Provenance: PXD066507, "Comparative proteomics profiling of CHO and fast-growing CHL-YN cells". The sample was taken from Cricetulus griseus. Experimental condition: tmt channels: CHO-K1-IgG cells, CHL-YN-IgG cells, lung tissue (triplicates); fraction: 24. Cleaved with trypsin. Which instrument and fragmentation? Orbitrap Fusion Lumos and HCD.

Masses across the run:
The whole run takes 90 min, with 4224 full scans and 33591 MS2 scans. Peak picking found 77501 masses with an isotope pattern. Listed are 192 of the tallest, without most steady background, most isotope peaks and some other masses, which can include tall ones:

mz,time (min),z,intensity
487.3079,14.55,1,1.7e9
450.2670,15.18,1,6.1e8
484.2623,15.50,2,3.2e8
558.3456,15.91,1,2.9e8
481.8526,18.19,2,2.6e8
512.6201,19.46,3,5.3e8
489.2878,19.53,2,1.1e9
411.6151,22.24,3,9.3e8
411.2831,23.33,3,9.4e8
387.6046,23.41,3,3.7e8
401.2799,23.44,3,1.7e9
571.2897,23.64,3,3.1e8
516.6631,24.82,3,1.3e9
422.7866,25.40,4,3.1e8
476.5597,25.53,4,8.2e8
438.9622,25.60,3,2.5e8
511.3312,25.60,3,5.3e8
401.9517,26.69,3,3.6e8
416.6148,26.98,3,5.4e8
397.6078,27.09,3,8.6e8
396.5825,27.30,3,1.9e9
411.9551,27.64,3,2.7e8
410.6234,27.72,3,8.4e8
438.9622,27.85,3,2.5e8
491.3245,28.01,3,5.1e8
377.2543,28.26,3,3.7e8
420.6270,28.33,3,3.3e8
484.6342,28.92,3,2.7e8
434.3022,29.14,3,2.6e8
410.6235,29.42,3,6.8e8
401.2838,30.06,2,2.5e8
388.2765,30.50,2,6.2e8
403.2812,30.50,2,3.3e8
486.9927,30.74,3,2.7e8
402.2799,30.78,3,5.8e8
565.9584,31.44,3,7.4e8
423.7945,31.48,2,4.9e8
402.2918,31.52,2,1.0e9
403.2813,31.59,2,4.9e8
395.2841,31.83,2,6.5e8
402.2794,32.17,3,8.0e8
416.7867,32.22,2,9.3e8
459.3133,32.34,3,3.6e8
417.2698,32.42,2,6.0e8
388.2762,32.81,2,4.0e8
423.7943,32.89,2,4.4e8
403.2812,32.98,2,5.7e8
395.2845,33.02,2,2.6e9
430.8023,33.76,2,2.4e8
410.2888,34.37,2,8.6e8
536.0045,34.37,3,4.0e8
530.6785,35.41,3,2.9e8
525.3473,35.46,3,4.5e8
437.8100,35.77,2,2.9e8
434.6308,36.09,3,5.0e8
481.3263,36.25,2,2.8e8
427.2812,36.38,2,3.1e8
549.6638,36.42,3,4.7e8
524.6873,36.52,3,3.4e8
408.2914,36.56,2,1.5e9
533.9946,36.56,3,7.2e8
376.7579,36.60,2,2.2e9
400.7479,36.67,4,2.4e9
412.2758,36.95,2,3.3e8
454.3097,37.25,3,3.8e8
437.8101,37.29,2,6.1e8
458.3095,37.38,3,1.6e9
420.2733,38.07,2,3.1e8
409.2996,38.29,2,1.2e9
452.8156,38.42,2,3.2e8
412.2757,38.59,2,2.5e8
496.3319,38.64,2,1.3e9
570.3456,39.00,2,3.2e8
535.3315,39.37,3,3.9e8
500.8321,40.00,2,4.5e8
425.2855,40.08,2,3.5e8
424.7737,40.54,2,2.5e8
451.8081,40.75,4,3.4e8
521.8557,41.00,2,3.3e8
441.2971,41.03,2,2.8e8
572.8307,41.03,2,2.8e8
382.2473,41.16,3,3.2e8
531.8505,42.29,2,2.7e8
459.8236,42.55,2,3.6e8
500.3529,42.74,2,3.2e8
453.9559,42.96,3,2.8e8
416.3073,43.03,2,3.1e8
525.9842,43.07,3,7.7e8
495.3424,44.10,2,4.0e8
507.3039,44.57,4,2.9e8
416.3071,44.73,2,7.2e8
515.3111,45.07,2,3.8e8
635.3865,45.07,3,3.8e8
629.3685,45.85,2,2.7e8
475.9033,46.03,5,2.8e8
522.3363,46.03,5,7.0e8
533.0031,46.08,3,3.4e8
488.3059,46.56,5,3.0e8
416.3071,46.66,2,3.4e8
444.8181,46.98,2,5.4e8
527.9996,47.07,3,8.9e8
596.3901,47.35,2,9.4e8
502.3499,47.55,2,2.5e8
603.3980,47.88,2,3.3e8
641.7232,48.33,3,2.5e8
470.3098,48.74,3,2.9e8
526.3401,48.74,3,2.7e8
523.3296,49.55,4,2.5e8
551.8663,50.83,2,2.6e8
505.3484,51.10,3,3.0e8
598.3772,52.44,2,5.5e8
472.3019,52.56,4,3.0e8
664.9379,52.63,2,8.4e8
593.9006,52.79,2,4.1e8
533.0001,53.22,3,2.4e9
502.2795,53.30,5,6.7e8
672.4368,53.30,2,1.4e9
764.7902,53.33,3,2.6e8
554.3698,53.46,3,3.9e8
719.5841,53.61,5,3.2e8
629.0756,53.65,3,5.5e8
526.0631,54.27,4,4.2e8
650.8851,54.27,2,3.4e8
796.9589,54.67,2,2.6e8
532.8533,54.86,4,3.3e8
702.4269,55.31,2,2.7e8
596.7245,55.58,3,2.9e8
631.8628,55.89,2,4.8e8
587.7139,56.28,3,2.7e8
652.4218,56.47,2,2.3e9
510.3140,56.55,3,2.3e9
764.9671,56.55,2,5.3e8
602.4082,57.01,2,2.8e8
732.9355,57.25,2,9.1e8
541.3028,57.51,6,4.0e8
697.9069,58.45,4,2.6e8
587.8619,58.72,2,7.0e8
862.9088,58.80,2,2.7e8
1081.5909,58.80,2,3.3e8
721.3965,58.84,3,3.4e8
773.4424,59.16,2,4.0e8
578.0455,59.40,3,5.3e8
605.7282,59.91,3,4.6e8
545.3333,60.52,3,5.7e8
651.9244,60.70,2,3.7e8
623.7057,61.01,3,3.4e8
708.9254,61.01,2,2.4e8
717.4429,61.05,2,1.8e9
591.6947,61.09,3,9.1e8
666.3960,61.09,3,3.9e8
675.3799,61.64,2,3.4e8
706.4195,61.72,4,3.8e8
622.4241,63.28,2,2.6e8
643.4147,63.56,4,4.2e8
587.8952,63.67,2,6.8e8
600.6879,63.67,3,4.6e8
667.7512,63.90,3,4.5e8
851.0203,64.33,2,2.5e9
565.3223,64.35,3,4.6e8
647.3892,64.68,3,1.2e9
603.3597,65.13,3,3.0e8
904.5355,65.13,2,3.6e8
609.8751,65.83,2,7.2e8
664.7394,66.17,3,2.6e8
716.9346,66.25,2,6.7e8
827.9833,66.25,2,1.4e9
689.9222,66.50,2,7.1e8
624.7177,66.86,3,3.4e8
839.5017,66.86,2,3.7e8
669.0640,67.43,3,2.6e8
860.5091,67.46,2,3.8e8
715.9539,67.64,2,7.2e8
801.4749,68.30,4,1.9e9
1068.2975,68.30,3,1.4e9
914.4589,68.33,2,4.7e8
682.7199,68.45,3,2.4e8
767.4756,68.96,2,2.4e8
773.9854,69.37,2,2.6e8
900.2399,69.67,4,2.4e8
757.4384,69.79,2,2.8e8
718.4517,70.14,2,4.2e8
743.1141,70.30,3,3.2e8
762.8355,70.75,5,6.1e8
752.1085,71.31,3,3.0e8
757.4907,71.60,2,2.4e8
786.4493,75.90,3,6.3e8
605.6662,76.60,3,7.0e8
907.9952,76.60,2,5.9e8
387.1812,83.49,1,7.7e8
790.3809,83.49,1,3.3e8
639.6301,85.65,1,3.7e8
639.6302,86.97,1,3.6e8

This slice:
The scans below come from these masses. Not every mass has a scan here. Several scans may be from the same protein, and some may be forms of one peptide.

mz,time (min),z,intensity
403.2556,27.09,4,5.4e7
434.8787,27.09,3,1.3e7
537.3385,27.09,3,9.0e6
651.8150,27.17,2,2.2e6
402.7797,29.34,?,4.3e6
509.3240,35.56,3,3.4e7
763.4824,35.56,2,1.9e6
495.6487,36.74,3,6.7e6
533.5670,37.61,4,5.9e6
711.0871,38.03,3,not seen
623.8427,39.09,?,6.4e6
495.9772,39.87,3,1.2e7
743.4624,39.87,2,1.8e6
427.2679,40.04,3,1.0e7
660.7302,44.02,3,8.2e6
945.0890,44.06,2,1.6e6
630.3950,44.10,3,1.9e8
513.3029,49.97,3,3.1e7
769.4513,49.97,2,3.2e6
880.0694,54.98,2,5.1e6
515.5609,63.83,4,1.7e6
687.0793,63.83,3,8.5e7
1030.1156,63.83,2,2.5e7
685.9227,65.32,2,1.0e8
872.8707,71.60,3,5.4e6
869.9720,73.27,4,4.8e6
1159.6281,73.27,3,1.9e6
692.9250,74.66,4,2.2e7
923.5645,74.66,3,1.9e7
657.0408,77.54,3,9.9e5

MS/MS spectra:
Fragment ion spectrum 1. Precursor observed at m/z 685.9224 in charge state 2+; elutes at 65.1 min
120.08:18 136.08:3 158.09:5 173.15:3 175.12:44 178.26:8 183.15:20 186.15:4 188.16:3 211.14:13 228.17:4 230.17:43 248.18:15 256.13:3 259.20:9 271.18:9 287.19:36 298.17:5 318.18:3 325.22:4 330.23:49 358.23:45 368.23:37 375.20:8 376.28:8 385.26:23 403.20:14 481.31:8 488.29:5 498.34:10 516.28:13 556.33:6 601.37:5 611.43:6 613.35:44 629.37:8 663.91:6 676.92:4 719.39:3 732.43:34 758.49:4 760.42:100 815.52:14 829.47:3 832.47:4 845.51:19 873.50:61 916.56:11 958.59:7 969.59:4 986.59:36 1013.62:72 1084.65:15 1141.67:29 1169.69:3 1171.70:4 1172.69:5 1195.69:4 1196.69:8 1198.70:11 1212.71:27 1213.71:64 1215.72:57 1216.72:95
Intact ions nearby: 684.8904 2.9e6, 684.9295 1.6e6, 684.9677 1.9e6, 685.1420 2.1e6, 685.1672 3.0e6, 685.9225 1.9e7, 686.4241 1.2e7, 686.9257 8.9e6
Peptide candidates:
1. [+229.1629]-GAPTGFILPIR, 99%
Peaks accounted for: 175.12 -> y1; 385.26 -> y3; 498.34 -> y4; 611.43 -> y5; 758.49 -> y6; 815.52 -> y7; 916.56 -> y8; 1013.62 -> y9; 1084.65 -> y10; 287.19 -> b1; 358.23 -> b2; 556.33 -> b4; 613.35 -> b5; 760.42 -> b6; 873.50 -> b7; 986.59 -> b8; 158.09 -> y1-NH3; 271.18 -> y2-NH3; 368.23 -> y3-NH3; 481.31 -> y4-NH3; 259.20 -> a1; 330.23 -> a2; 732.43 -> a6; 845.51 -> a7; 958.59 -> a8; 676.92 -> precursor-H2O++; 183.15 -> internal LP-CO; 211.14 -> internal LP; 256.13 -> internal PTG; 318.18 -> internal GFI; 403.20 -> internal PTGF; 516.28 -> internal PTGFI; 629.37 -> internal PTGFIL; 120.08 -> Imm-F; 230.17 -> cleaved tag

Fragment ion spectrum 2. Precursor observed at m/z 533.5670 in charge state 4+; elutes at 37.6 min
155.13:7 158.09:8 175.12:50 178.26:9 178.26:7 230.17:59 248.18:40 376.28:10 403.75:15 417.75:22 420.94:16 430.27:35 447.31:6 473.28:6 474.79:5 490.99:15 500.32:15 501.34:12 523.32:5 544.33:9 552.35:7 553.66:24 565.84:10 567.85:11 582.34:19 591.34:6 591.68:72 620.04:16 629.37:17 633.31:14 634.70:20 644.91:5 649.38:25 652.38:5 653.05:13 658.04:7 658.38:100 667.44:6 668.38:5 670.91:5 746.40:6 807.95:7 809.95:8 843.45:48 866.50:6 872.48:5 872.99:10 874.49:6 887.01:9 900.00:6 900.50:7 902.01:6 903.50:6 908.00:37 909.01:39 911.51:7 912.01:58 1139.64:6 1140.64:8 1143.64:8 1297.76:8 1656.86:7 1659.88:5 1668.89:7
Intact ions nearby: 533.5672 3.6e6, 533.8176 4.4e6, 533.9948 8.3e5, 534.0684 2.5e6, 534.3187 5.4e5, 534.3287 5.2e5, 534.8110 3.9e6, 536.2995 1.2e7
Peptide candidates:
1. [+229.1629]-SC[+57.0215]K[+229.1629]PK[+229.1629]PIC[+57.0215]NLAR, 99%
Peaks accounted for: 175.12 -> y1; 473.28 -> y4; 633.31 -> y5; 746.40 -> y6; 843.45 -> y7; 1297.76 -> y9; 649.38 -> y9++; 552.35 -> y10+++; 417.75 -> b3++; 644.91 -> b5++; 430.27 -> b5+++; 500.32 -> b7+++; 553.66 -> b8+++; 887.01 -> b9++; 591.68 -> b9+++; 629.37 -> b10+++; 653.05 -> b11+++; 158.09 -> y1-NH3; 230.17 -> cleaved tag

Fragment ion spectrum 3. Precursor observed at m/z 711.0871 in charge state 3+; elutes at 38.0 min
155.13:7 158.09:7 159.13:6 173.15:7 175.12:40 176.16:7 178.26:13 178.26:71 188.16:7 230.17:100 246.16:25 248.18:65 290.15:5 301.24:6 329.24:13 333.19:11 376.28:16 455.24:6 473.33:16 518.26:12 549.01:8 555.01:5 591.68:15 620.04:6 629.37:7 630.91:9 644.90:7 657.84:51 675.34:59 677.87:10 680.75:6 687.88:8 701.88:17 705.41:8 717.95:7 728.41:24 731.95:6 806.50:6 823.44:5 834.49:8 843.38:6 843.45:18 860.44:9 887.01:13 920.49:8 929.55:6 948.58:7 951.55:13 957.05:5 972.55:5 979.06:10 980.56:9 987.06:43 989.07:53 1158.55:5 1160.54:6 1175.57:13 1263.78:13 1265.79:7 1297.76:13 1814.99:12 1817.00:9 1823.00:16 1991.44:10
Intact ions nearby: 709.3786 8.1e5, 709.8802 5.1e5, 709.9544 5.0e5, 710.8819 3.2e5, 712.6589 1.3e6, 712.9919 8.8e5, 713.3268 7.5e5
Same neutral mass as scan 2, in a different charge state and at about the same time. The peaks in common include scan 2's b5++, b9++, y1, y7 and y9.
Peptide candidates:
1. [+229.1629]-SC[+57.0215]K[+229.1629]PK[+229.1629]PIC[+57.0215]NLAR, 90%
Peaks accounted for: 175.12 -> y1; 246.16 -> y2; 843.45 -> y7; 1297.76 -> y9; 834.49 -> b3; 644.90 -> b5++; 887.01 -> b9++; 158.09 -> y1-NH3; 806.50 -> a3; 705.41 -> precursor-NH3+++; 230.17 -> cleaved tag

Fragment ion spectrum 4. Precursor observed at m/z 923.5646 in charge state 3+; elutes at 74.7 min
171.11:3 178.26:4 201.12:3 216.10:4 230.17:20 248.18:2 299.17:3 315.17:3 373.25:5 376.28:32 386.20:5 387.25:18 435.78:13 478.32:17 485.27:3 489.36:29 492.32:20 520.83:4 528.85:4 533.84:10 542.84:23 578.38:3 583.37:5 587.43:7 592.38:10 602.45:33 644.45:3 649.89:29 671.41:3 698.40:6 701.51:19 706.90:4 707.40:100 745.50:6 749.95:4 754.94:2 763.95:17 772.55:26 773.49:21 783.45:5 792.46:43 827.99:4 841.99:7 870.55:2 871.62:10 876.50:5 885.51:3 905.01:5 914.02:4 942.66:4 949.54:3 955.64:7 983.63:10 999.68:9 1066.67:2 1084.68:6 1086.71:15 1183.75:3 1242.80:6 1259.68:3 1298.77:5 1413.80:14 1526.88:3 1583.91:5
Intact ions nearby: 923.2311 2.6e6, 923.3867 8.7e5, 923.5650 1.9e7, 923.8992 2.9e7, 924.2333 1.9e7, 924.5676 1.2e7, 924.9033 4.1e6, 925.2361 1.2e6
Peptide candidates:
1. [+229.1629]-K[+229.1629]GEPITVDDLGVSGAVAVLLK[+229.1629], 99%
Peaks accounted for: 376.28 -> y1; 489.36 -> y2; 602.45 -> y3; 701.51 -> y4; 772.55 -> y5; 871.62 -> y6; 942.66 -> y7; 999.68 -> y8; 1086.71 -> y9; 1242.80 -> y11; 587.43 -> b1; 644.45 -> b2; 773.49 -> b3; 387.25 -> b3++; 870.55 -> b4; 435.78 -> b4++; 983.63 -> b5; 492.32 -> b5++; 1084.68 -> b6; 542.84 -> b6++; 1183.75 -> b7; 592.38 -> b7++; 1298.77 -> b8; 649.89 -> b8++; 1413.80 -> b9; 707.40 -> b9++; 1526.88 -> b10; 763.95 -> b10++; 1583.91 -> b11; 792.46 -> b11++; 841.99 -> b12++; 885.51 -> b13++; 914.02 -> b14++; 949.54 -> b15++; 1066.67 -> b6-H2O; 533.84 -> b6-H2O++; 583.37 -> b7-H2O++; 698.40 -> b9-H2O++; 754.94 -> b10-H2O++; 783.45 -> b11-H2O++; 876.50 -> b13-H2O++; 905.01 -> b14-H2O++; 745.50 -> a3; 955.64 -> a5; 171.11 -> internal LG; 201.12 -> internal TV; 216.10 -> internal SGA; 299.17 -> internal GAVA; 315.17 -> internal VSGA; 230.17 -> cleaved tag

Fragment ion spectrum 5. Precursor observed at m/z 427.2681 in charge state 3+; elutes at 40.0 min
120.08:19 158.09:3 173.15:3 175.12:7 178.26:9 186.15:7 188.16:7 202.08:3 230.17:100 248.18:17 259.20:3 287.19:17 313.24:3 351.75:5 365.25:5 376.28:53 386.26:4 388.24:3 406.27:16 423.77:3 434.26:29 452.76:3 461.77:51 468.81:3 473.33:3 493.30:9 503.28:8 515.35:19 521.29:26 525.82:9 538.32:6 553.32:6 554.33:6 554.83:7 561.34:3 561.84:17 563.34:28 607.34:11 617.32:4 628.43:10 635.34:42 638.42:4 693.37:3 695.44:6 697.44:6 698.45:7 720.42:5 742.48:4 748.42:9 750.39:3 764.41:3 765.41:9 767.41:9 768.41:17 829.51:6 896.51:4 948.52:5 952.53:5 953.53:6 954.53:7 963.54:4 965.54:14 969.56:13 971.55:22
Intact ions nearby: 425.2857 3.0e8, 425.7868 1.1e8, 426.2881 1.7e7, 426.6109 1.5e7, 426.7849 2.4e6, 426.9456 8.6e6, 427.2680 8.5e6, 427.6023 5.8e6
Peptide candidates:
1. [+229.1629]-GFSNLRK[+229.1629], 99%
Peaks accounted for: 376.28 -> y1; 423.77 -> y5++; 287.19 -> b1; 434.26 -> b2; 521.29 -> b3; 635.34 -> b4; 748.42 -> b5; 452.76 -> b6++; 515.35 -> y2-NH3; 628.43 -> y3-NH3; 742.48 -> y4-NH3; 829.51 -> y5-NH3; 503.28 -> b3-H2O; 617.32 -> b4-H2O; 259.20 -> a1; 406.27 -> a2; 493.30 -> a3; 607.34 -> a4; 720.42 -> a5; 120.08 -> Imm-F; 230.17 -> cleaved tag

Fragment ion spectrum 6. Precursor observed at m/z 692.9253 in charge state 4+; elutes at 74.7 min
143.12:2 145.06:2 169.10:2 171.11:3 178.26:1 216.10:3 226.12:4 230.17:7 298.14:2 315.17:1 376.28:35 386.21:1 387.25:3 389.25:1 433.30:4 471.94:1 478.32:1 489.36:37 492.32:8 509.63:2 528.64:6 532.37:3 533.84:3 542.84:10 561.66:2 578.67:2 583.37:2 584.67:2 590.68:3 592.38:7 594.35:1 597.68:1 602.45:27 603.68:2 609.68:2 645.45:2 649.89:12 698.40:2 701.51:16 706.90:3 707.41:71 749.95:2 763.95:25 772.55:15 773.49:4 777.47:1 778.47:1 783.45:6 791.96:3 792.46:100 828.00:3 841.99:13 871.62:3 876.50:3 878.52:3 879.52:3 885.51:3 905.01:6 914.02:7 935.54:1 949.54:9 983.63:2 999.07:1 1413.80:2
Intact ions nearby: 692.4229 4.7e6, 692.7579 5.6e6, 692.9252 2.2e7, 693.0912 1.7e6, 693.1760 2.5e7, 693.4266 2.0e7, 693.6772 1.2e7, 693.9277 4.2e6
Same neutral mass as scan 4, in a different charge state and at about the same time. The peaks in common include that scan's b14++, b15++, y1, y2, y3, y4, y5 and y6.
Peptide candidates:
1. [+229.1629]-K[+229.1629]GEPITVDDLGVSGAVAVLLK[+229.1629], 99%
Peaks accounted for: 376.28 -> y1; 489.36 -> y2; 602.45 -> y3; 701.51 -> y4; 772.55 -> y5; 871.62 -> y6; 773.49 -> b3; 387.25 -> b3++; 983.63 -> b5; 492.32 -> b5++; 542.84 -> b6++; 592.38 -> b7++; 649.89 -> b8++; 1413.80 -> b9; 707.41 -> b9++; 763.95 -> b10++; 792.46 -> b11++; 841.99 -> b12++; 885.51 -> b13++; 914.02 -> b14++; 949.54 -> b15++; 999.07 -> b16++; 533.84 -> b6-H2O++; 583.37 -> b7-H2O++; 698.40 -> b9-H2O++; 783.45 -> b11-H2O++; 876.50 -> b13-H2O++; 905.01 -> b14-H2O++; 143.12 -> internal LG-CO; 145.06 -> internal SG; 171.11 -> internal LG; 216.10 -> internal SGA; 315.17 -> internal VSGA; 230.17 -> cleaved tag

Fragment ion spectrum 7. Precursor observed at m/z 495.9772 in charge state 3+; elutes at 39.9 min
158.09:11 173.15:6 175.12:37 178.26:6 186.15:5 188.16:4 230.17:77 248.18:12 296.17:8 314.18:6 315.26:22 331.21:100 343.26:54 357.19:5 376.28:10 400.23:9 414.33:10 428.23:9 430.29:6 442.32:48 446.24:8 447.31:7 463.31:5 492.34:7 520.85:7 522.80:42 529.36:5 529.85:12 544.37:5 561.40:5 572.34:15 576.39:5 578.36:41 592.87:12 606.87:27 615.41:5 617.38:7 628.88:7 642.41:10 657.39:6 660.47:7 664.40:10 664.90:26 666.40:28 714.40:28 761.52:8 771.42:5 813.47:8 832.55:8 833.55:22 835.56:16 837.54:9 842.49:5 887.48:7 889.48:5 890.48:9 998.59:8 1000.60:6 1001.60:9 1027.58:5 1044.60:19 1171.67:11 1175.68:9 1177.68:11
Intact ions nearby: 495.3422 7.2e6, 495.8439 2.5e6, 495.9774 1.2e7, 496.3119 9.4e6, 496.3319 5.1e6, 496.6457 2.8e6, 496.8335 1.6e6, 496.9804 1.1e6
Peptide candidates:
1. [+229.1629]-LVPSK[+229.1629]GN[+0.9840]GVR, 99%
Peaks accounted for: 175.12 -> y1; 331.21 -> y3; 446.24 -> y4; 1044.60 -> y8; 522.80 -> y8++; 572.34 -> y9++; 343.26 -> b1; 442.32 -> b2; 492.34 -> b5++; 520.85 -> b6++; 578.36 -> b7++; 606.87 -> b8++; 158.09 -> y1-NH3; 314.18 -> y3-NH3; 428.23 -> y4-H2O; 1027.58 -> y8-NH3; 315.26 -> a1; 414.33 -> a2; 714.40 -> internal PSK[+229.1629]GN[+0.9840]; 771.42 -> internal PSK[+229.1629]GN[+0.9840]G; 230.17 -> cleaved tag

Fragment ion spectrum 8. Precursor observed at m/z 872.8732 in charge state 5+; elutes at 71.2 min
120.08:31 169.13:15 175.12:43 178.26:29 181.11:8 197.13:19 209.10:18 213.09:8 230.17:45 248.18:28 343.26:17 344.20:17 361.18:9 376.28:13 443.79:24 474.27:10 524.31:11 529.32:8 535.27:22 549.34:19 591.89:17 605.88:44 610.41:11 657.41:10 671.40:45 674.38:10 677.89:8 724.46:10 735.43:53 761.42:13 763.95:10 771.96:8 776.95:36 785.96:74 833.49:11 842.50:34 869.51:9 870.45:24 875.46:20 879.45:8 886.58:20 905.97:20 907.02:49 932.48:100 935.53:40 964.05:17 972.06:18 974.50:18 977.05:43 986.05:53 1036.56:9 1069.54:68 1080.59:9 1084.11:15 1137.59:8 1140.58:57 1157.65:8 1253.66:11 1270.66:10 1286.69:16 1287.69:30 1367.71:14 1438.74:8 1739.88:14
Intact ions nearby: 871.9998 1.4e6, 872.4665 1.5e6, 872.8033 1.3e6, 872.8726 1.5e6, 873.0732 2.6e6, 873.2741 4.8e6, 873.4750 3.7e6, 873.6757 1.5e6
Peptide candidates:
1. [+229.1629]-DAIK[+229.1629]PNLMQTLEGTPVFVHAGPFANIAHGNSSIIADR, 99%
Peaks accounted for: 175.12 -> y1; 361.18 -> y3; 474.27 -> y4; 674.38 -> y6; 761.42 -> y7; 875.46 -> y8; 932.48 -> y9; 1069.54 -> y10; 535.27 -> y10++; 1140.58 -> y11; 1253.66 -> y12; 1367.71 -> y13; 1438.74 -> y14; 1739.88 -> y17; 870.45 -> y17++; 905.97 -> y18++; 974.50 -> y19++; 529.32 -> b3; 886.58 -> b4; 443.79 -> b4++; 549.34 -> b6++; 605.88 -> b7++; 671.40 -> b8++; 735.43 -> b9++; 785.96 -> b10++; 842.50 -> b11++; 907.02 -> b12++; 935.53 -> b13++; 986.05 -> b14++; 1084.11 -> b16++; 1157.65 -> b17++; 1036.56 -> b25+++; 776.95 -> b10-H2O++; 833.49 -> b11-H2O++; 977.05 -> b14-H2O++; 169.13 -> internal PV-CO; 181.11 -> internal HA-CO; 197.13 -> internal PV; 209.10 -> internal HA; 344.20 -> internal PVF; 120.08 -> Imm-F; 230.17 -> cleaved tag

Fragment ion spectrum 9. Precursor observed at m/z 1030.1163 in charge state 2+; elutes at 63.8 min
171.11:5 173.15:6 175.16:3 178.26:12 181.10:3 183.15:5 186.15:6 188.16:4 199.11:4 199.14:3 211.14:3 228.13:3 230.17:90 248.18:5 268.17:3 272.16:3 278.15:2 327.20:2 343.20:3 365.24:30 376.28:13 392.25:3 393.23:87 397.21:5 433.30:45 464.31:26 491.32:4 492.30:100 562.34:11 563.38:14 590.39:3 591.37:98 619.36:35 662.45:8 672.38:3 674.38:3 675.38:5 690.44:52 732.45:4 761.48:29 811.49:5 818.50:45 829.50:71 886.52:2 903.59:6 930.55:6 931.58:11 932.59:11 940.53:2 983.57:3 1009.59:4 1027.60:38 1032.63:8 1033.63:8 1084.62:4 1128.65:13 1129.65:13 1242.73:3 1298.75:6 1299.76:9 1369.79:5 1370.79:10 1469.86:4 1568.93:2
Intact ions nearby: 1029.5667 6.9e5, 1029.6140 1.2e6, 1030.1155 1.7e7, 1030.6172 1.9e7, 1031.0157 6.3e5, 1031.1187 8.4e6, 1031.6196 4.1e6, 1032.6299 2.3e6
Peptide candidates:
1. [+229.1629]-YVVVAGITPTPLGEGK[+229.1629], 99%
Peaks accounted for: 376.28 -> y1; 433.30 -> y2; 562.34 -> y3; 619.36 -> y4; 732.45 -> y5; 829.50 -> y6; 930.55 -> y7; 1027.60 -> y8; 1128.65 -> y9; 1298.75 -> y11; 1369.79 -> y12; 393.23 -> b1; 492.30 -> b2; 591.37 -> b3; 690.44 -> b4; 761.48 -> b5; 818.50 -> b6; 931.58 -> b7; 1032.63 -> b8; 811.49 -> y6-H2O; 1009.59 -> y8-H2O; 365.24 -> a1; 464.31 -> a2; 563.38 -> a3; 662.45 -> a4; 903.59 -> a7; 171.11 -> internal VA; 181.10 -> internal TP-H2O; 183.15 -> internal PL-CO; 199.11 -> internal TP; 199.14 -> internal VV; 211.14 -> internal PL; 228.13 -> internal VAG; 268.17 -> internal PLG; 272.16 -> internal GIT; 327.20 -> internal VVAG; 343.20 -> internal AGIT; 397.21 -> internal TPTP; 230.17 -> cleaved tag; 932.59 -> b7 isotope; 1033.63 -> b8 isotope; 1129.65 -> y9 isotope; 1299.76 -> y11 isotope

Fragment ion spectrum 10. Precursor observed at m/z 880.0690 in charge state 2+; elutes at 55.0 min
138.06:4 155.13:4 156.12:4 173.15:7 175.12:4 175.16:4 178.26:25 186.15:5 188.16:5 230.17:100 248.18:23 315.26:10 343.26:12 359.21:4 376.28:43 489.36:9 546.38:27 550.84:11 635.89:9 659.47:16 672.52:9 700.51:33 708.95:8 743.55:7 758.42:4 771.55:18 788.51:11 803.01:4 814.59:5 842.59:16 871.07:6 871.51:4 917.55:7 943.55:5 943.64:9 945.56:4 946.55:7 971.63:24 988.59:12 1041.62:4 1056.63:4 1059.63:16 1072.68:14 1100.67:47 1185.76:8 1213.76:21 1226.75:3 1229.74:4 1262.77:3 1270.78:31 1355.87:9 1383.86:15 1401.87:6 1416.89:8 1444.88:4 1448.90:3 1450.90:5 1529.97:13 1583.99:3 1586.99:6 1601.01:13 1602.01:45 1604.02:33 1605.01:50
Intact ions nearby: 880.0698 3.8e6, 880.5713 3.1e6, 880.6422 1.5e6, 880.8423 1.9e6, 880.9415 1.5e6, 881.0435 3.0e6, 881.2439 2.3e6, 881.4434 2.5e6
Peptide candidates:
1. [+229.1629]-LK[+229.1629]AAEEIGIK[+229.1629], 99%
Peaks accounted for: 376.28 -> y1; 489.36 -> y2; 546.38 -> y3; 659.47 -> y4; 788.51 -> y5; 917.55 -> y6; 988.59 -> y7; 1059.63 -> y8; 1416.89 -> y9; 708.95 -> y9++; 343.26 -> b1; 700.51 -> b2; 771.55 -> b3; 842.59 -> b4; 971.63 -> b5; 1100.67 -> b6; 550.84 -> b6++; 1213.76 -> b7; 1270.78 -> b8; 635.89 -> b8++; 1383.86 -> b9; 1041.62 -> y8-H2O; 315.26 -> a1; 672.52 -> a2; 743.55 -> a3; 814.59 -> a4; 943.64 -> a5; 1072.68 -> a6; 1185.76 -> a7; 1355.87 -> a9; 871.07 -> precursor-H2O++; 230.17 -> cleaved tag

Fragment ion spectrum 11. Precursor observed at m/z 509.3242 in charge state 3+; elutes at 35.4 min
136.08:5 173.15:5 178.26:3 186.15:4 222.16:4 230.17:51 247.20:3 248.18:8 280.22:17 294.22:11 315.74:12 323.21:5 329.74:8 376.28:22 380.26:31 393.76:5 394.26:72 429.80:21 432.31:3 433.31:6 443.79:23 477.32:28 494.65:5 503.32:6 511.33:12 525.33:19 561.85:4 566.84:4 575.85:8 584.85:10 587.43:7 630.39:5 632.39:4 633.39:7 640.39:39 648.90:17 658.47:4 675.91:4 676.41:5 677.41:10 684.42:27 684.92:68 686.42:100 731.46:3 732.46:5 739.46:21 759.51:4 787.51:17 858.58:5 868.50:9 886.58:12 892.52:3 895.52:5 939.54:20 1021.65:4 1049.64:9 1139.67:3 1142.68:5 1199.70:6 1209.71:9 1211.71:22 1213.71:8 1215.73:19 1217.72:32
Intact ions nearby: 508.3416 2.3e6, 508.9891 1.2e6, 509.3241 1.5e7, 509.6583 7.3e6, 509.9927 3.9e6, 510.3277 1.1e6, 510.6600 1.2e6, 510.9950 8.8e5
Peptide candidates:
1. [+229.1629]-K[+229.1629]AEVYTK[+229.1629], 99%
Peaks accounted for: 376.28 -> y1; 477.32 -> y2; 640.39 -> y3; 739.46 -> y4; 868.50 -> y5; 939.54 -> y6; 587.43 -> b1; 294.22 -> b1++; 658.47 -> b2; 329.74 -> b2++; 787.51 -> b3; 394.26 -> b3++; 886.58 -> b4; 443.79 -> b4++; 1049.64 -> b5; 525.33 -> b5++; 575.85 -> b6++; 566.84 -> b6-H2O++; 759.51 -> a3; 858.58 -> a4; 1021.65 -> a5; 503.32 -> precursor-H2O+++; 136.08 -> Imm-Y; 230.17 -> cleaved tag

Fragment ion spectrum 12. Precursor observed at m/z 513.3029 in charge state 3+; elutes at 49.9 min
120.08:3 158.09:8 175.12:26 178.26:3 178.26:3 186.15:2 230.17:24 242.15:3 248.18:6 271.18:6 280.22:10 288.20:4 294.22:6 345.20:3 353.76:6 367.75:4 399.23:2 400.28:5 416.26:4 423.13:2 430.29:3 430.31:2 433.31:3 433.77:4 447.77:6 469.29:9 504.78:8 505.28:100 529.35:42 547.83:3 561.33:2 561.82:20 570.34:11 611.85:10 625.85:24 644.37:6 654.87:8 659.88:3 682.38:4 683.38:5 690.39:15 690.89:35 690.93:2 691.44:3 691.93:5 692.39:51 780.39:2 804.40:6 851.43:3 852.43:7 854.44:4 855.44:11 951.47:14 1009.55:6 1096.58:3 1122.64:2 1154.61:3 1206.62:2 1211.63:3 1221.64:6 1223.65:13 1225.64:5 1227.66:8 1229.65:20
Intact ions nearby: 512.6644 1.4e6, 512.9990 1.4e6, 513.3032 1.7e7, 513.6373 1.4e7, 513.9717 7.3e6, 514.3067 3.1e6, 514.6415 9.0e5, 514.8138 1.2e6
Peptide candidates:
1. [+229.1629]-K[+229.1629]FC[+57.0215]DIQIR, 99%
Peaks accounted for: 175.12 -> y1; 288.20 -> y2; 416.26 -> y3; 529.35 -> y4; 644.37 -> y5; 804.40 -> y6; 951.47 -> y7; 294.22 -> b1++; 367.75 -> b2++; 447.77 -> b3++; 1009.55 -> b4; 505.28 -> b4++; 1122.64 -> b5; 561.82 -> b5++; 625.85 -> b6++; 158.09 -> y1-NH3; 271.18 -> y2-NH3; 399.23 -> y3-NH3; 242.15 -> internal IQ; 423.13 -> internal FC[+57.0215]D; 120.08 -> Imm-F; 230.17 -> cleaved tag

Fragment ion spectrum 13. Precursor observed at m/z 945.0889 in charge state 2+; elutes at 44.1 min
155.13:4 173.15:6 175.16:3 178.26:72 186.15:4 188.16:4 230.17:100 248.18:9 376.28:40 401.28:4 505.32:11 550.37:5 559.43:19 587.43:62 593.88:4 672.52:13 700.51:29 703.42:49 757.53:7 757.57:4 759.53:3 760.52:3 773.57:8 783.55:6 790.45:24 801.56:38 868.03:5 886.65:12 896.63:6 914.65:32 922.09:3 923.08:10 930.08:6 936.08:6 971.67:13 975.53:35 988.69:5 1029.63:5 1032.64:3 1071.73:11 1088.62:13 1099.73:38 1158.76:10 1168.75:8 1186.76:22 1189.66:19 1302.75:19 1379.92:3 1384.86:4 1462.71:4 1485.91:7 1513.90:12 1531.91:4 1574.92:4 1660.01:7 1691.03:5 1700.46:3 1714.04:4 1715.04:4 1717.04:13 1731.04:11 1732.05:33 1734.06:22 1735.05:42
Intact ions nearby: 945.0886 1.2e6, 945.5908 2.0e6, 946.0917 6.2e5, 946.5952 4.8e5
Peptide candidates:
1. [+229.1629]-K[+229.1629]ITIGQSPTEK[+229.1629], 99%
Peaks accounted for: 376.28 -> y1; 505.32 -> y2; 703.42 -> y4; 790.45 -> y5; 975.53 -> y7; 1088.62 -> y8; 1189.66 -> y9; 1302.75 -> y10; 587.43 -> b1; 700.51 -> b2; 801.56 -> b3; 914.65 -> b4; 971.67 -> b5; 1099.73 -> b6; 550.37 -> b6++; 1186.76 -> b7; 593.88 -> b7++; 1384.86 -> b9; 1513.90 -> b10; 783.55 -> b3-H2O; 896.63 -> b4-H2O; 1168.75 -> b7-H2O; 559.43 -> a1; 672.52 -> a2; 773.57 -> a3; 886.65 -> a4; 1071.73 -> a6; 1158.76 -> a7; 1485.91 -> a10; 936.08 -> precursor-H2O++; 230.17 -> cleaved tag

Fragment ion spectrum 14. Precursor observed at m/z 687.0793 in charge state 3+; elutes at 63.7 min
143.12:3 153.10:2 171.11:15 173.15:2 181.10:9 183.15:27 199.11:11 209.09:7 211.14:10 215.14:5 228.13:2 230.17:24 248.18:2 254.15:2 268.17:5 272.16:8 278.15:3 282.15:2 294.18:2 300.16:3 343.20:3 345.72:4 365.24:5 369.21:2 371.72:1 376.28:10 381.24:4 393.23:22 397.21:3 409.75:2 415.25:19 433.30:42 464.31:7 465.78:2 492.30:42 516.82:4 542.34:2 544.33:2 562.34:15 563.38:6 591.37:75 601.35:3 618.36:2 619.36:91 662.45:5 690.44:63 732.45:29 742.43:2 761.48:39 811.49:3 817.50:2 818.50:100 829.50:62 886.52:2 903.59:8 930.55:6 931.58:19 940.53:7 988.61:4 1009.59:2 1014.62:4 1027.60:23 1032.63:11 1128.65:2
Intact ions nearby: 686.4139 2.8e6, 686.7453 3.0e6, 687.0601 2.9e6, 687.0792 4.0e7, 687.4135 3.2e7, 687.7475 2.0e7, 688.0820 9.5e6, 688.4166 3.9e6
The same neutral mass as scan 9, at another charge and at about the same time. Shared peaks include scan 9's y2, y3, y4, y5, y6, y7, y8 and y9.
Peptide candidates:
1. [+229.1629]-YVVVAGITPTPLGEGK[+229.1629], 99%
Peaks accounted for: 376.28 -> y1; 433.30 -> y2; 562.34 -> y3; 619.36 -> y4; 732.45 -> y5; 829.50 -> y6; 415.25 -> y6++; 930.55 -> y7; 465.78 -> y7++; 1027.60 -> y8; 1128.65 -> y9; 393.23 -> b1; 492.30 -> b2; 591.37 -> b3; 690.44 -> b4; 761.48 -> b5; 818.50 -> b6; 931.58 -> b7; 1032.63 -> b8; 544.33 -> y3-H2O; 601.35 -> y4-H2O; 811.49 -> y6-H2O; 1009.59 -> y8-H2O; 1014.62 -> b8-H2O; 365.24 -> a1; 464.31 -> a2; 563.38 -> a3; 662.45 -> a4; 903.59 -> a7; 143.12 -> internal VA-CO; 171.11 -> internal VA; 181.10 -> internal TP-H2O; 183.15 -> internal PL-CO; 199.11 -> internal TP; 211.14 -> internal PL; 215.14 -> internal IT; 228.13 -> internal VAG; 254.15 -> internal GIT-H2O; 268.17 -> internal PLG; 272.16 -> internal GIT; 282.15 -> internal TPT-H2O; 300.16 -> internal TPT; 343.20 -> internal AGIT; 369.21 -> internal GITP; 397.21 -> internal TPTP; 230.17 -> cleaved tag

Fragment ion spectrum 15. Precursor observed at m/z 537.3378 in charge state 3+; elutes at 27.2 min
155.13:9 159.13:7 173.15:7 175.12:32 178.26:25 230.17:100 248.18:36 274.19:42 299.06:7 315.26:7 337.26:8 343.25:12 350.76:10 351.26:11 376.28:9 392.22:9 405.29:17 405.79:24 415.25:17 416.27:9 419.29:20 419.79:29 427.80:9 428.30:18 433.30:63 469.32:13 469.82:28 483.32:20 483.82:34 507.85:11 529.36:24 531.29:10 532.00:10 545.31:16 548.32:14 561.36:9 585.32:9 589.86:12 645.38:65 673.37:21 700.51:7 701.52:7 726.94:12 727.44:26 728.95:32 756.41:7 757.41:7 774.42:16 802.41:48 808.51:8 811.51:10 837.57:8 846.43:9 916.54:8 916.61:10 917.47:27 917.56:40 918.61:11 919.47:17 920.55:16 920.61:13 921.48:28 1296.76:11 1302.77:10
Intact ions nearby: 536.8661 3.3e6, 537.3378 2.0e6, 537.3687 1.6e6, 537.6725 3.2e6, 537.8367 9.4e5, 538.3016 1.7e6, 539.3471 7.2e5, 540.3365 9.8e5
Peptide candidates:
1. [+229.1629]-LK[+229.1629]HQPDGK[+229.1629], 99%
Peaks accounted for: 376.28 -> y1; 433.30 -> y2; 548.32 -> y3; 645.38 -> y4; 343.25 -> b1; 700.51 -> b2; 350.76 -> b2++; 837.57 -> b3; 419.29 -> b3++; 483.32 -> b4++; 416.27 -> y2-NH3; 756.41 -> y5-NH3; 315.26 -> a1; 230.17 -> cleaved tag

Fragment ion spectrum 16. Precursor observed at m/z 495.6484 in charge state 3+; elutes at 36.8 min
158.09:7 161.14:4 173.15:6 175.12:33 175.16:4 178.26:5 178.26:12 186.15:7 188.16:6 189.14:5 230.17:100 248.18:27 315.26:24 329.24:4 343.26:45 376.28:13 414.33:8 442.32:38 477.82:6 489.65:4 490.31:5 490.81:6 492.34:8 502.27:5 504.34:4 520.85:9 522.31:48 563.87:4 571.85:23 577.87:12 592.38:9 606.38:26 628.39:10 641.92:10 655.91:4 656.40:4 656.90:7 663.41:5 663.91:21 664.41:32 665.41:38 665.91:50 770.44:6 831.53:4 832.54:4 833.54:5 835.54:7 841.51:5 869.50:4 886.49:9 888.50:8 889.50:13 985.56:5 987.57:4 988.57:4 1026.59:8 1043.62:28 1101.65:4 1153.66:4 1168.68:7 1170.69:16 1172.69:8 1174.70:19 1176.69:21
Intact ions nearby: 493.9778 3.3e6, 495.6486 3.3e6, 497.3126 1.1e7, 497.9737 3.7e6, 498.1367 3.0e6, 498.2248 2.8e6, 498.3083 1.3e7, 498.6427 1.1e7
Compared with scan 7, the neutral mass is about 0.99 Da lighter. The peaks in common include that scan's b1, b2, b5++, b6++ and y1. Moved by the same mass, divided by the ion's charge: that scan's b7++ to 577.87, b8++ to 606.38, y8 to 1043.62, y8++ to 522.31, y9++ to 571.85.
Peptide candidates:
1. [+229.1629]-LVPSK[+229.1629]GNGVR, 99%
Peaks accounted for: 175.12 -> y1; 502.27 -> y5; 1043.62 -> y8; 522.31 -> y8++; 571.85 -> y9++; 343.26 -> b1; 442.32 -> b2; 492.34 -> b5++; 520.85 -> b6++; 577.87 -> b7++; 606.38 -> b8++; 655.91 -> b9++; 158.09 -> y1-NH3; 1026.59 -> y8-NH3; 315.26 -> a1; 414.33 -> a2; 489.65 -> precursor-H2O+++; 770.44 -> internal PSK[+229.1629]GNG; 230.17 -> cleaved tag

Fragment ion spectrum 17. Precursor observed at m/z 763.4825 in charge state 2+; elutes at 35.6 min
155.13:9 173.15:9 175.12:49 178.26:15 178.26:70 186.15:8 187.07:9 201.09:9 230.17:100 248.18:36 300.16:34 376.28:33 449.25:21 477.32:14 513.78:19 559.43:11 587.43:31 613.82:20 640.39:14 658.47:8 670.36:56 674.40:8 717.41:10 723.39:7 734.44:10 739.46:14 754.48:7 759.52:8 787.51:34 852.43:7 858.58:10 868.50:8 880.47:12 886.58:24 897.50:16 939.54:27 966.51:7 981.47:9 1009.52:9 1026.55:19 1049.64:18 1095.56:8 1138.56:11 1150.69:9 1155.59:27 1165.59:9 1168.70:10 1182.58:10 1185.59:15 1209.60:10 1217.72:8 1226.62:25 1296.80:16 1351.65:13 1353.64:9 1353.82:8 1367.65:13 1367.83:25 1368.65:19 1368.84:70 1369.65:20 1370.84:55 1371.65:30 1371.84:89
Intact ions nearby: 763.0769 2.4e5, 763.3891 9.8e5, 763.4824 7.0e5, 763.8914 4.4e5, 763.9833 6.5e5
The same neutral mass as scan 11, in a different charge state and at about the same time. Recurring here: that scan's b4, b5, y1, y2, y3, y4, y5 and y6.
Peptide candidates:
1. [+229.1629]-K[+229.1629]AEVYTK[+229.1629], 99%
Peaks accounted for: 376.28 -> y1; 477.32 -> y2; 640.39 -> y3; 739.46 -> y4; 868.50 -> y5; 939.54 -> y6; 587.43 -> b1; 658.47 -> b2; 787.51 -> b3; 886.58 -> b4; 1049.64 -> b5; 1150.69 -> b6; 559.43 -> a1; 759.52 -> a3; 858.58 -> a4; 754.48 -> precursor-H2O++; 230.17 -> cleaved tag

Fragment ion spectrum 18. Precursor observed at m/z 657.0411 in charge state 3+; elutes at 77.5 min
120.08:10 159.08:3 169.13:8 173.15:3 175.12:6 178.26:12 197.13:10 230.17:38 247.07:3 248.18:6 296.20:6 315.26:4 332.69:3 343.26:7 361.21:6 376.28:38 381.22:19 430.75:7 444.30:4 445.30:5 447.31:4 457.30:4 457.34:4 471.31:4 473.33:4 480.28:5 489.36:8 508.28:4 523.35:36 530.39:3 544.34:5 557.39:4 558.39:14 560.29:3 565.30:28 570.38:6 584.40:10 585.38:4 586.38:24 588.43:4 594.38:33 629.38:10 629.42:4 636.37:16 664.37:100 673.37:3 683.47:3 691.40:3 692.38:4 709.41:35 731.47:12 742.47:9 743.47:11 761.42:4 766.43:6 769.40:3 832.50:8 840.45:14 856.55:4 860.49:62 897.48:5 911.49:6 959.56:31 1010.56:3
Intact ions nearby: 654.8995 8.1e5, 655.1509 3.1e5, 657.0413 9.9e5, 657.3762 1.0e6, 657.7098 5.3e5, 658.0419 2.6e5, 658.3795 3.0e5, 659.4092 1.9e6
Peptide candidates:
1. [+229.1629]-MFGVPVVVAMN[+0.9840]AFK[+229.1629], 99%
Peaks accounted for: 376.28 -> y1; 523.35 -> y2; 594.38 -> y3; 709.41 -> y4; 840.45 -> y5; 911.49 -> y6; 1010.56 -> y7; 361.21 -> b1; 508.28 -> b2; 565.30 -> b3; 664.37 -> b4; 761.42 -> b5; 860.49 -> b6; 959.56 -> b7; 691.40 -> y4-H2O; 692.38 -> y4-NH3; 480.28 -> a2; 636.37 -> a4; 832.50 -> a6; 169.13 -> internal VP-CO; 197.13 -> internal VP; 247.07 -> internal MN[+0.9840]; 296.20 -> internal VPV; 120.08 -> Imm-F; 230.17 -> cleaved tag

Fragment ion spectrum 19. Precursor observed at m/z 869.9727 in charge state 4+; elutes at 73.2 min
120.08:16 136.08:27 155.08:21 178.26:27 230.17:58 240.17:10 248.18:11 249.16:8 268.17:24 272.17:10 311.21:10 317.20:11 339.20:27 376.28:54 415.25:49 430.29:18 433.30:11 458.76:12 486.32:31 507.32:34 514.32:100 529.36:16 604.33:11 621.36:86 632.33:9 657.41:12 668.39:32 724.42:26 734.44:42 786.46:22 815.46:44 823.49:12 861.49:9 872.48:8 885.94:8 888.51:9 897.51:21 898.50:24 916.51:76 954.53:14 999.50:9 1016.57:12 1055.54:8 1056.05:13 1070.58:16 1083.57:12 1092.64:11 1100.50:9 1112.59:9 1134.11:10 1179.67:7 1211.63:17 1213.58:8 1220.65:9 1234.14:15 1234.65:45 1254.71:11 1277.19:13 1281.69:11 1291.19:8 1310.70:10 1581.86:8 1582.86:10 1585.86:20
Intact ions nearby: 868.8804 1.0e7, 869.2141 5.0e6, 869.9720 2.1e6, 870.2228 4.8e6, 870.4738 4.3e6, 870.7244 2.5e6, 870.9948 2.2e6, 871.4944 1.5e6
Peptide candidates:
1. [+229.1629]-GQVPGFTPGLAILQVGDRDDSNLYINMK[+229.1629], 99%
Peaks accounted for: 376.28 -> y1; 507.32 -> y2; 621.36 -> y3; 734.44 -> y4; 897.51 -> y5; 1055.54 -> y16++; 415.25 -> b2; 514.32 -> b3; 668.39 -> b5; 815.46 -> b6; 916.51 -> b7; 1070.58 -> b9; 1254.71 -> b11; 1234.14 -> b22++; 604.33 -> y3-NH3; 898.50 -> b7-H2O; 1281.69 -> b23-H2O++; 486.32 -> a3; 888.51 -> a7; 155.08 -> internal PG; 268.17 -> internal PGL; 339.20 -> internal PGLA; 120.08 -> Imm-F; 136.08 -> Imm-Y; 230.17 -> cleaved tag; 1056.05 -> y16++ isotope

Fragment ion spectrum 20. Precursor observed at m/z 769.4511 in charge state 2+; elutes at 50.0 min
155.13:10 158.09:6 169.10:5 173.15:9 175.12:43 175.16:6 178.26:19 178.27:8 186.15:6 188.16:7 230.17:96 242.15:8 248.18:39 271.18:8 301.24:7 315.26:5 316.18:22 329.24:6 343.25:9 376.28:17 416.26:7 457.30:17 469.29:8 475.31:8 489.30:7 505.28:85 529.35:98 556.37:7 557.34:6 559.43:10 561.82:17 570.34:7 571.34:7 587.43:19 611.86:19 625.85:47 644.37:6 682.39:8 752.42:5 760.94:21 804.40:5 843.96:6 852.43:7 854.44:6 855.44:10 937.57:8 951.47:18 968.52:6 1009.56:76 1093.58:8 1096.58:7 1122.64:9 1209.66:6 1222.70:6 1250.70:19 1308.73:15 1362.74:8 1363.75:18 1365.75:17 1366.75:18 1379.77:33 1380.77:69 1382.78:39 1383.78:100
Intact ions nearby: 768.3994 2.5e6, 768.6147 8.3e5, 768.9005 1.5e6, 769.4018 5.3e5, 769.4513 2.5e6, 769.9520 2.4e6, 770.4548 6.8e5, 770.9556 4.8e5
The same neutral mass as scan 12, in a different charge state and at about the same time. Shared peaks include scan 12's b5++, b6++, y1, y3, y4, y5, y6 and y7.
Peptide candidates:
1. [+229.1629]-K[+229.1629]FC[+57.0215]DIQIR, 99%
Peaks accounted for: 175.12 -> y1; 416.26 -> y3; 529.35 -> y4; 644.37 -> y5; 804.40 -> y6; 951.47 -> y7; 587.43 -> b1; 1009.56 -> b4; 505.28 -> b4++; 1122.64 -> b5; 561.82 -> b5++; 1250.70 -> b6; 625.85 -> b6++; 682.39 -> b7++; 158.09 -> y1-NH3; 271.18 -> y2-NH3; 559.43 -> a1; 1222.70 -> a6; 760.94 -> precursor-NH3++; 230.17 -> cleaved tag

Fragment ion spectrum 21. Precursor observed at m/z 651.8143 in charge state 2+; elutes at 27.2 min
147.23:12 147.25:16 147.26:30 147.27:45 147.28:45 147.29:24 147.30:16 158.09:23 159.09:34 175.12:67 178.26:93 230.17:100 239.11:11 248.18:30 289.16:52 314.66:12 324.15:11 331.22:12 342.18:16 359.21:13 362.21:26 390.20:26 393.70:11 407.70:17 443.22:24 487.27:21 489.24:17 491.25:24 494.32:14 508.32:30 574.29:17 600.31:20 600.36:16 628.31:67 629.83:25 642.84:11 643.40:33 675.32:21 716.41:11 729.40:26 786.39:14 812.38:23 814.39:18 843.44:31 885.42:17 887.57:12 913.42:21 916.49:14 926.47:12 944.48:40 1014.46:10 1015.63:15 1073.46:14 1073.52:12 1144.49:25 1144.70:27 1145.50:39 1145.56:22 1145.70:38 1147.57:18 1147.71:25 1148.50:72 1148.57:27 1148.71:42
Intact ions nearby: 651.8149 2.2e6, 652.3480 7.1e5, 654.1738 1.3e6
Peptide candidates:
1. [+229.1629]-C[+57.0215]THWAEGGR, 99%
Peaks accounted for: 175.12 -> y1; 289.16 -> y3; 489.24 -> y5; 675.32 -> y6; 812.38 -> y7; 913.42 -> y8; 390.20 -> b1; 491.25 -> b2; 628.31 -> b3; 814.39 -> b4; 407.70 -> b4++; 885.42 -> b5; 443.22 -> b5++; 1014.46 -> b6; 158.09 -> y1-NH3; 362.21 -> a1; 600.31 -> a3; 786.39 -> a4; 159.09 -> Imm-W; 230.17 -> cleaved tag

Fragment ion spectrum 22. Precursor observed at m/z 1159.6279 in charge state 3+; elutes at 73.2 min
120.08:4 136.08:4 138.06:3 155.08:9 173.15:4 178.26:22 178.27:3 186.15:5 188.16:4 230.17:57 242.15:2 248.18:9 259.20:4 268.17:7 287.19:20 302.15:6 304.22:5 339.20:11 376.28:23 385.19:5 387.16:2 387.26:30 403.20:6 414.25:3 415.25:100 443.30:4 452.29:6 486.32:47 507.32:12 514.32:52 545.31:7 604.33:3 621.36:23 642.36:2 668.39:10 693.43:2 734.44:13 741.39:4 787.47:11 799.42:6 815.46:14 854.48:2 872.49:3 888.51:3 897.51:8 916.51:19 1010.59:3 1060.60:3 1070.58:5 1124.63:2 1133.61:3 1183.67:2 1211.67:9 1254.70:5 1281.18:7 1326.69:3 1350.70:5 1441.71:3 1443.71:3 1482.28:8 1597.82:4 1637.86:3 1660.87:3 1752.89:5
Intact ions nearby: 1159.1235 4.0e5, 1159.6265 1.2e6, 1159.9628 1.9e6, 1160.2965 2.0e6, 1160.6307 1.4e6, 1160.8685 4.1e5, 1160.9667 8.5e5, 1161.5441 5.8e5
Same neutral mass as scan 19, in a different charge state and at about the same time. The peaks in common include scan 19's b7, b9, b11, y1, y2, y3, y4 and y5.
Peptide candidates:
1. [+229.1629]-GQVPGFTPGLAILQVGDRDDSNLYINMK[+229.1629], 99%
Peaks accounted for: 376.28 -> y1; 507.32 -> y2; 621.36 -> y3; 734.44 -> y4; 897.51 -> y5; 1010.59 -> y6; 1124.63 -> y7; 1211.67 -> y8; 1326.69 -> y9; 1441.71 -> y10; 1597.82 -> y11; 799.42 -> y11++; 1281.18 -> y21++; 1482.28 -> y25++; 287.19 -> b1; 415.25 -> b2; 514.32 -> b3; 668.39 -> b5; 815.46 -> b6; 916.51 -> b7; 1070.58 -> b9; 1183.67 -> b10; 1254.70 -> b11; 1133.61 -> b20++; 604.33 -> y3-NH3; 259.20 -> a1; 387.26 -> a2; 486.32 -> a3; 787.47 -> a6; 888.51 -> a7; 155.08 -> internal PG; 242.15 -> internal LQ; 268.17 -> internal PGL; 302.15 -> internal PGF; 339.20 -> internal PGLA; 387.16 -> internal DRD; 403.20 -> internal PGFT; 452.29 -> internal PGLAI; 120.08 -> Imm-F; 136.08 -> Imm-Y; 230.17 -> cleaved tag

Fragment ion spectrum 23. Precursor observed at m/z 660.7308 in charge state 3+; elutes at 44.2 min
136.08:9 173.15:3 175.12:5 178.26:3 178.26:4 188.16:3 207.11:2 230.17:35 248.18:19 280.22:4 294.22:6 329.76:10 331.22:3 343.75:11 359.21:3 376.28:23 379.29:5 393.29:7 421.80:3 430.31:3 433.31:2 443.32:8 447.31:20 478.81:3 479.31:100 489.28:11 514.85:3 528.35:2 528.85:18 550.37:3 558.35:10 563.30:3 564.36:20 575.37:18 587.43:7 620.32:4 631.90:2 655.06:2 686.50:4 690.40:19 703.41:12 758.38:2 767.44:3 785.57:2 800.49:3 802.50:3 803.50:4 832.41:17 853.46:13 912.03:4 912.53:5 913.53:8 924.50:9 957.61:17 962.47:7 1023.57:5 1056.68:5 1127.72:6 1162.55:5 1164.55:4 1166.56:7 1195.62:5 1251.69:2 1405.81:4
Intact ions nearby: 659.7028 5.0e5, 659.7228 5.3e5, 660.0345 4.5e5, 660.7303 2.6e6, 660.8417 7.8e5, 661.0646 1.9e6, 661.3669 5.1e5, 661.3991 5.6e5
Peptide candidates:
1. [+229.1629]-K[+229.1629]VVGDVAYDQAK[+229.1629], 99%
Peaks accounted for: 376.28 -> y1; 447.31 -> y2; 575.37 -> y3; 690.40 -> y4; 853.46 -> y5; 924.50 -> y6; 1023.57 -> y7; 1195.62 -> y9; 587.43 -> b1; 294.22 -> b1++; 686.50 -> b2; 343.75 -> b2++; 785.57 -> b3; 393.29 -> b3++; 421.80 -> b4++; 957.61 -> b5; 479.31 -> b5++; 1056.68 -> b6; 528.85 -> b6++; 1127.72 -> b7; 564.36 -> b7++; 1405.81 -> b9; 703.41 -> b9++; 767.44 -> b10++; 558.35 -> y3-NH3; 655.06 -> precursor-NH3+++; 136.08 -> Imm-Y; 230.17 -> cleaved tag

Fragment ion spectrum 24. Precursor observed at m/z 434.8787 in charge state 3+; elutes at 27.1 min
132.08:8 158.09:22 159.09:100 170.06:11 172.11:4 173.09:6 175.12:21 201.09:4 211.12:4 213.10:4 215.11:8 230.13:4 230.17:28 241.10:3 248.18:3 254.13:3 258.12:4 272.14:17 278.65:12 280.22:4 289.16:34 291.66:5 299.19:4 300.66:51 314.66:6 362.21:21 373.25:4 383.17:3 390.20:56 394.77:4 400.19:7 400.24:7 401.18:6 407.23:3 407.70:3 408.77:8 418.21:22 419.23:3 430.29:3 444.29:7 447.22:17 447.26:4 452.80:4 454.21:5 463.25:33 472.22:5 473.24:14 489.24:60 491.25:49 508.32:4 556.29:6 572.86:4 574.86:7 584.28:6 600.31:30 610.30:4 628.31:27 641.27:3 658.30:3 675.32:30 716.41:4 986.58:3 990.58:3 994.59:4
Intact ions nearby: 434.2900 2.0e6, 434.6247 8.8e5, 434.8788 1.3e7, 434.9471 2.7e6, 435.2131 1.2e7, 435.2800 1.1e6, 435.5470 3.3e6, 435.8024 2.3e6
Same neutral mass as scan 21, at another charge and at about the same time. The peaks in common include scan 21's b1, b2, b3, b4++, y1, y3, y5 and y6.
Peptide candidates:
1. [+229.1629]-C[+57.0215]THWAEGGR, 99%
Peaks accounted for: 175.12 -> y1; 289.16 -> y3; 418.21 -> y4; 489.24 -> y5; 675.32 -> y6; 390.20 -> b1; 491.25 -> b2; 628.31 -> b3; 314.66 -> b3++; 407.70 -> b4++; 158.09 -> y1-NH3; 215.11 -> y2-NH3; 272.14 -> y3-NH3; 400.19 -> y4-H2O; 401.18 -> y4-NH3; 472.22 -> y5-NH3; 658.30 -> y6-NH3; 473.24 -> b2-H2O; 610.30 -> b3-H2O; 362.21 -> a1; 463.25 -> a2; 600.31 -> a3; 173.09 -> internal AE-CO; 201.09 -> internal AE; 230.13 -> internal WA-CO; 258.12 -> internal WA; 159.09 -> Imm-W; 230.17 -> cleaved tag

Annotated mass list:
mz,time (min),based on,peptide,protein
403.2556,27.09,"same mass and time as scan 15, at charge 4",[+229.1629]-LK[+229.1629]HQPDGK[+229.1629],"C-1-tetrahydrofolate synthase, cytoplasmic (A0A061HZ51)"
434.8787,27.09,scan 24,[+229.1629]-C[+57.0215]THWAEGGR,"C-1-tetrahydrofolate synthase, cytoplasmic (A0A061HZ51)"
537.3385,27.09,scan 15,[+229.1629]-LK[+229.1629]HQPDGK[+229.1629],"C-1-tetrahydrofolate synthase, cytoplasmic (A0A061HZ51)"
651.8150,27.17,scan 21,[+229.1629]-C[+57.0215]THWAEGGR,"C-1-tetrahydrofolate synthase, cytoplasmic (A0A061HZ51)"
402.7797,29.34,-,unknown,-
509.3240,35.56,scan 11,[+229.1629]-K[+229.1629]AEVYTK[+229.1629],"C-1-tetrahydrofolate synthase, cytoplasmic (A0A061HZ51)"
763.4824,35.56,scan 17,[+229.1629]-K[+229.1629]AEVYTK[+229.1629],"C-1-tetrahydrofolate synthase, cytoplasmic (A0A061HZ51)"
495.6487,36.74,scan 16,[+229.1629]-LVPSK[+229.1629]GNGVR,"C-1-tetrahydrofolate synthase, cytoplasmic (A0A061HZ51)"
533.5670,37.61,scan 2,[+229.1629]-SC[+57.0215]K[+229.1629]PK[+229.1629]PIC[+57.0215]NLAR,"C-1-tetrahydrofolate synthase, cytoplasmic (A0A061HZ51)"
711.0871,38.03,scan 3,[+229.1629]-SC[+57.0215]K[+229.1629]PK[+229.1629]PIC[+57.0215]NLAR,"C-1-tetrahydrofolate synthase, cytoplasmic (A0A061HZ51)"
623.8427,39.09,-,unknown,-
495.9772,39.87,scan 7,[+229.1629]-LVPSK[+229.1629]GN[+0.9840]GVR,"C-1-tetrahydrofolate synthase, cytoplasmic (A0A061HZ51)"
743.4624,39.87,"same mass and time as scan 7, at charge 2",[+229.1629]-LVPSK[+229.1629]GN[+0.9840]GVR,"C-1-tetrahydrofolate synthase, cytoplasmic (A0A061HZ51)"
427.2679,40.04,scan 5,[+229.1629]-GFSNLRK[+229.1629],"C-1-tetrahydrofolate synthase, cytoplasmic (A0A061HZ51)"
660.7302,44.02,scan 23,[+229.1629]-K[+229.1629]VVGDVAYDQAK[+229.1629],"C-1-tetrahydrofolate synthase, cytoplasmic (A0A061HZ51)"
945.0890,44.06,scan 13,[+229.1629]-K[+229.1629]ITIGQSPTEK[+229.1629],"C-1-tetrahydrofolate synthase, cytoplasmic (A0A061HZ51)"
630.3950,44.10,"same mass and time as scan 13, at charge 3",[+229.1629]-K[+229.1629]ITIGQSPTEK[+229.1629],"C-1-tetrahydrofolate synthase, cytoplasmic (A0A061HZ51)"
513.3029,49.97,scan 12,[+229.1629]-K[+229.1629]FC[+57.0215]DIQIR,"C-1-tetrahydrofolate synthase, cytoplasmic (A0A061HZ51)"
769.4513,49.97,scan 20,[+229.1629]-K[+229.1629]FC[+57.0215]DIQIR,"C-1-tetrahydrofolate synthase, cytoplasmic (A0A061HZ51)"
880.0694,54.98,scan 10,[+229.1629]-LK[+229.1629]AAEEIGIK[+229.1629],"C-1-tetrahydrofolate synthase, cytoplasmic (A0A061HZ51)"
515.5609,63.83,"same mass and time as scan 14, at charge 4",[+229.1629]-YVVVAGITPTPLGEGK[+229.1629],"C-1-tetrahydrofolate synthase, cytoplasmic (A0A061HZ51)"
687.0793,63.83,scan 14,[+229.1629]-YVVVAGITPTPLGEGK[+229.1629],"C-1-tetrahydrofolate synthase, cytoplasmic (A0A061HZ51)"
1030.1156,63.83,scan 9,[+229.1629]-YVVVAGITPTPLGEGK[+229.1629],"C-1-tetrahydrofolate synthase, cytoplasmic (A0A061HZ51)"
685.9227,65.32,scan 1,[+229.1629]-GAPTGFILPIR,"C-1-tetrahydrofolate synthase, cytoplasmic (A0A061HZ51)"
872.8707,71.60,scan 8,[+229.1629]-DAIK[+229.1629]PNLMQTLEGTPVFVHAGPFANIAHGNSSIIADR,"C-1-tetrahydrofolate synthase, cytoplasmic (A0A061HZ51)"
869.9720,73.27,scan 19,[+229.1629]-GQVPGFTPGLAILQVGDRDDSNLYINMK[+229.1629],"C-1-tetrahydrofolate synthase, cytoplasmic (A0A061HZ51)"
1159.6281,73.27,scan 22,[+229.1629]-GQVPGFTPGLAILQVGDRDDSNLYINMK[+229.1629],"C-1-tetrahydrofolate synthase, cytoplasmic (A0A061HZ51)"
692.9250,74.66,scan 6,[+229.1629]-K[+229.1629]GEPITVDDLGVSGAVAVLLK[+229.1629],"C-1-tetrahydrofolate synthase, cytoplasmic (A0A061HZ51)"
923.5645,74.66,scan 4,[+229.1629]-K[+229.1629]GEPITVDDLGVSGAVAVLLK[+229.1629],"C-1-tetrahydrofolate synthase, cytoplasmic (A0A061HZ51)"
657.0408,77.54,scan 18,[+229.1629]-MFGVPVVVAMN[+0.9840]AFK[+229.1629],"C-1-tetrahydrofolate synthase, cytoplasmic (A0A061HZ51)"

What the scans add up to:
- Scans 1, 2, 3, 4, 5, 6, 7, 8, 9, 10, 11, 12, 13, 14, 15, 16, 17, 18, 19, 20, 21, 22, 23 and 24: 16 peptides of C-1-tetrahydrofolate synthase, cytoplasmic (H671_5g14786, A0A061HZ51). These scans cover residues 29-66, 251-262, 325-336, 363-386, 490-507, 555-565, 608-665, 746-752, 759-772, 797-805, 860-866 and 891-901 of its 947 residues.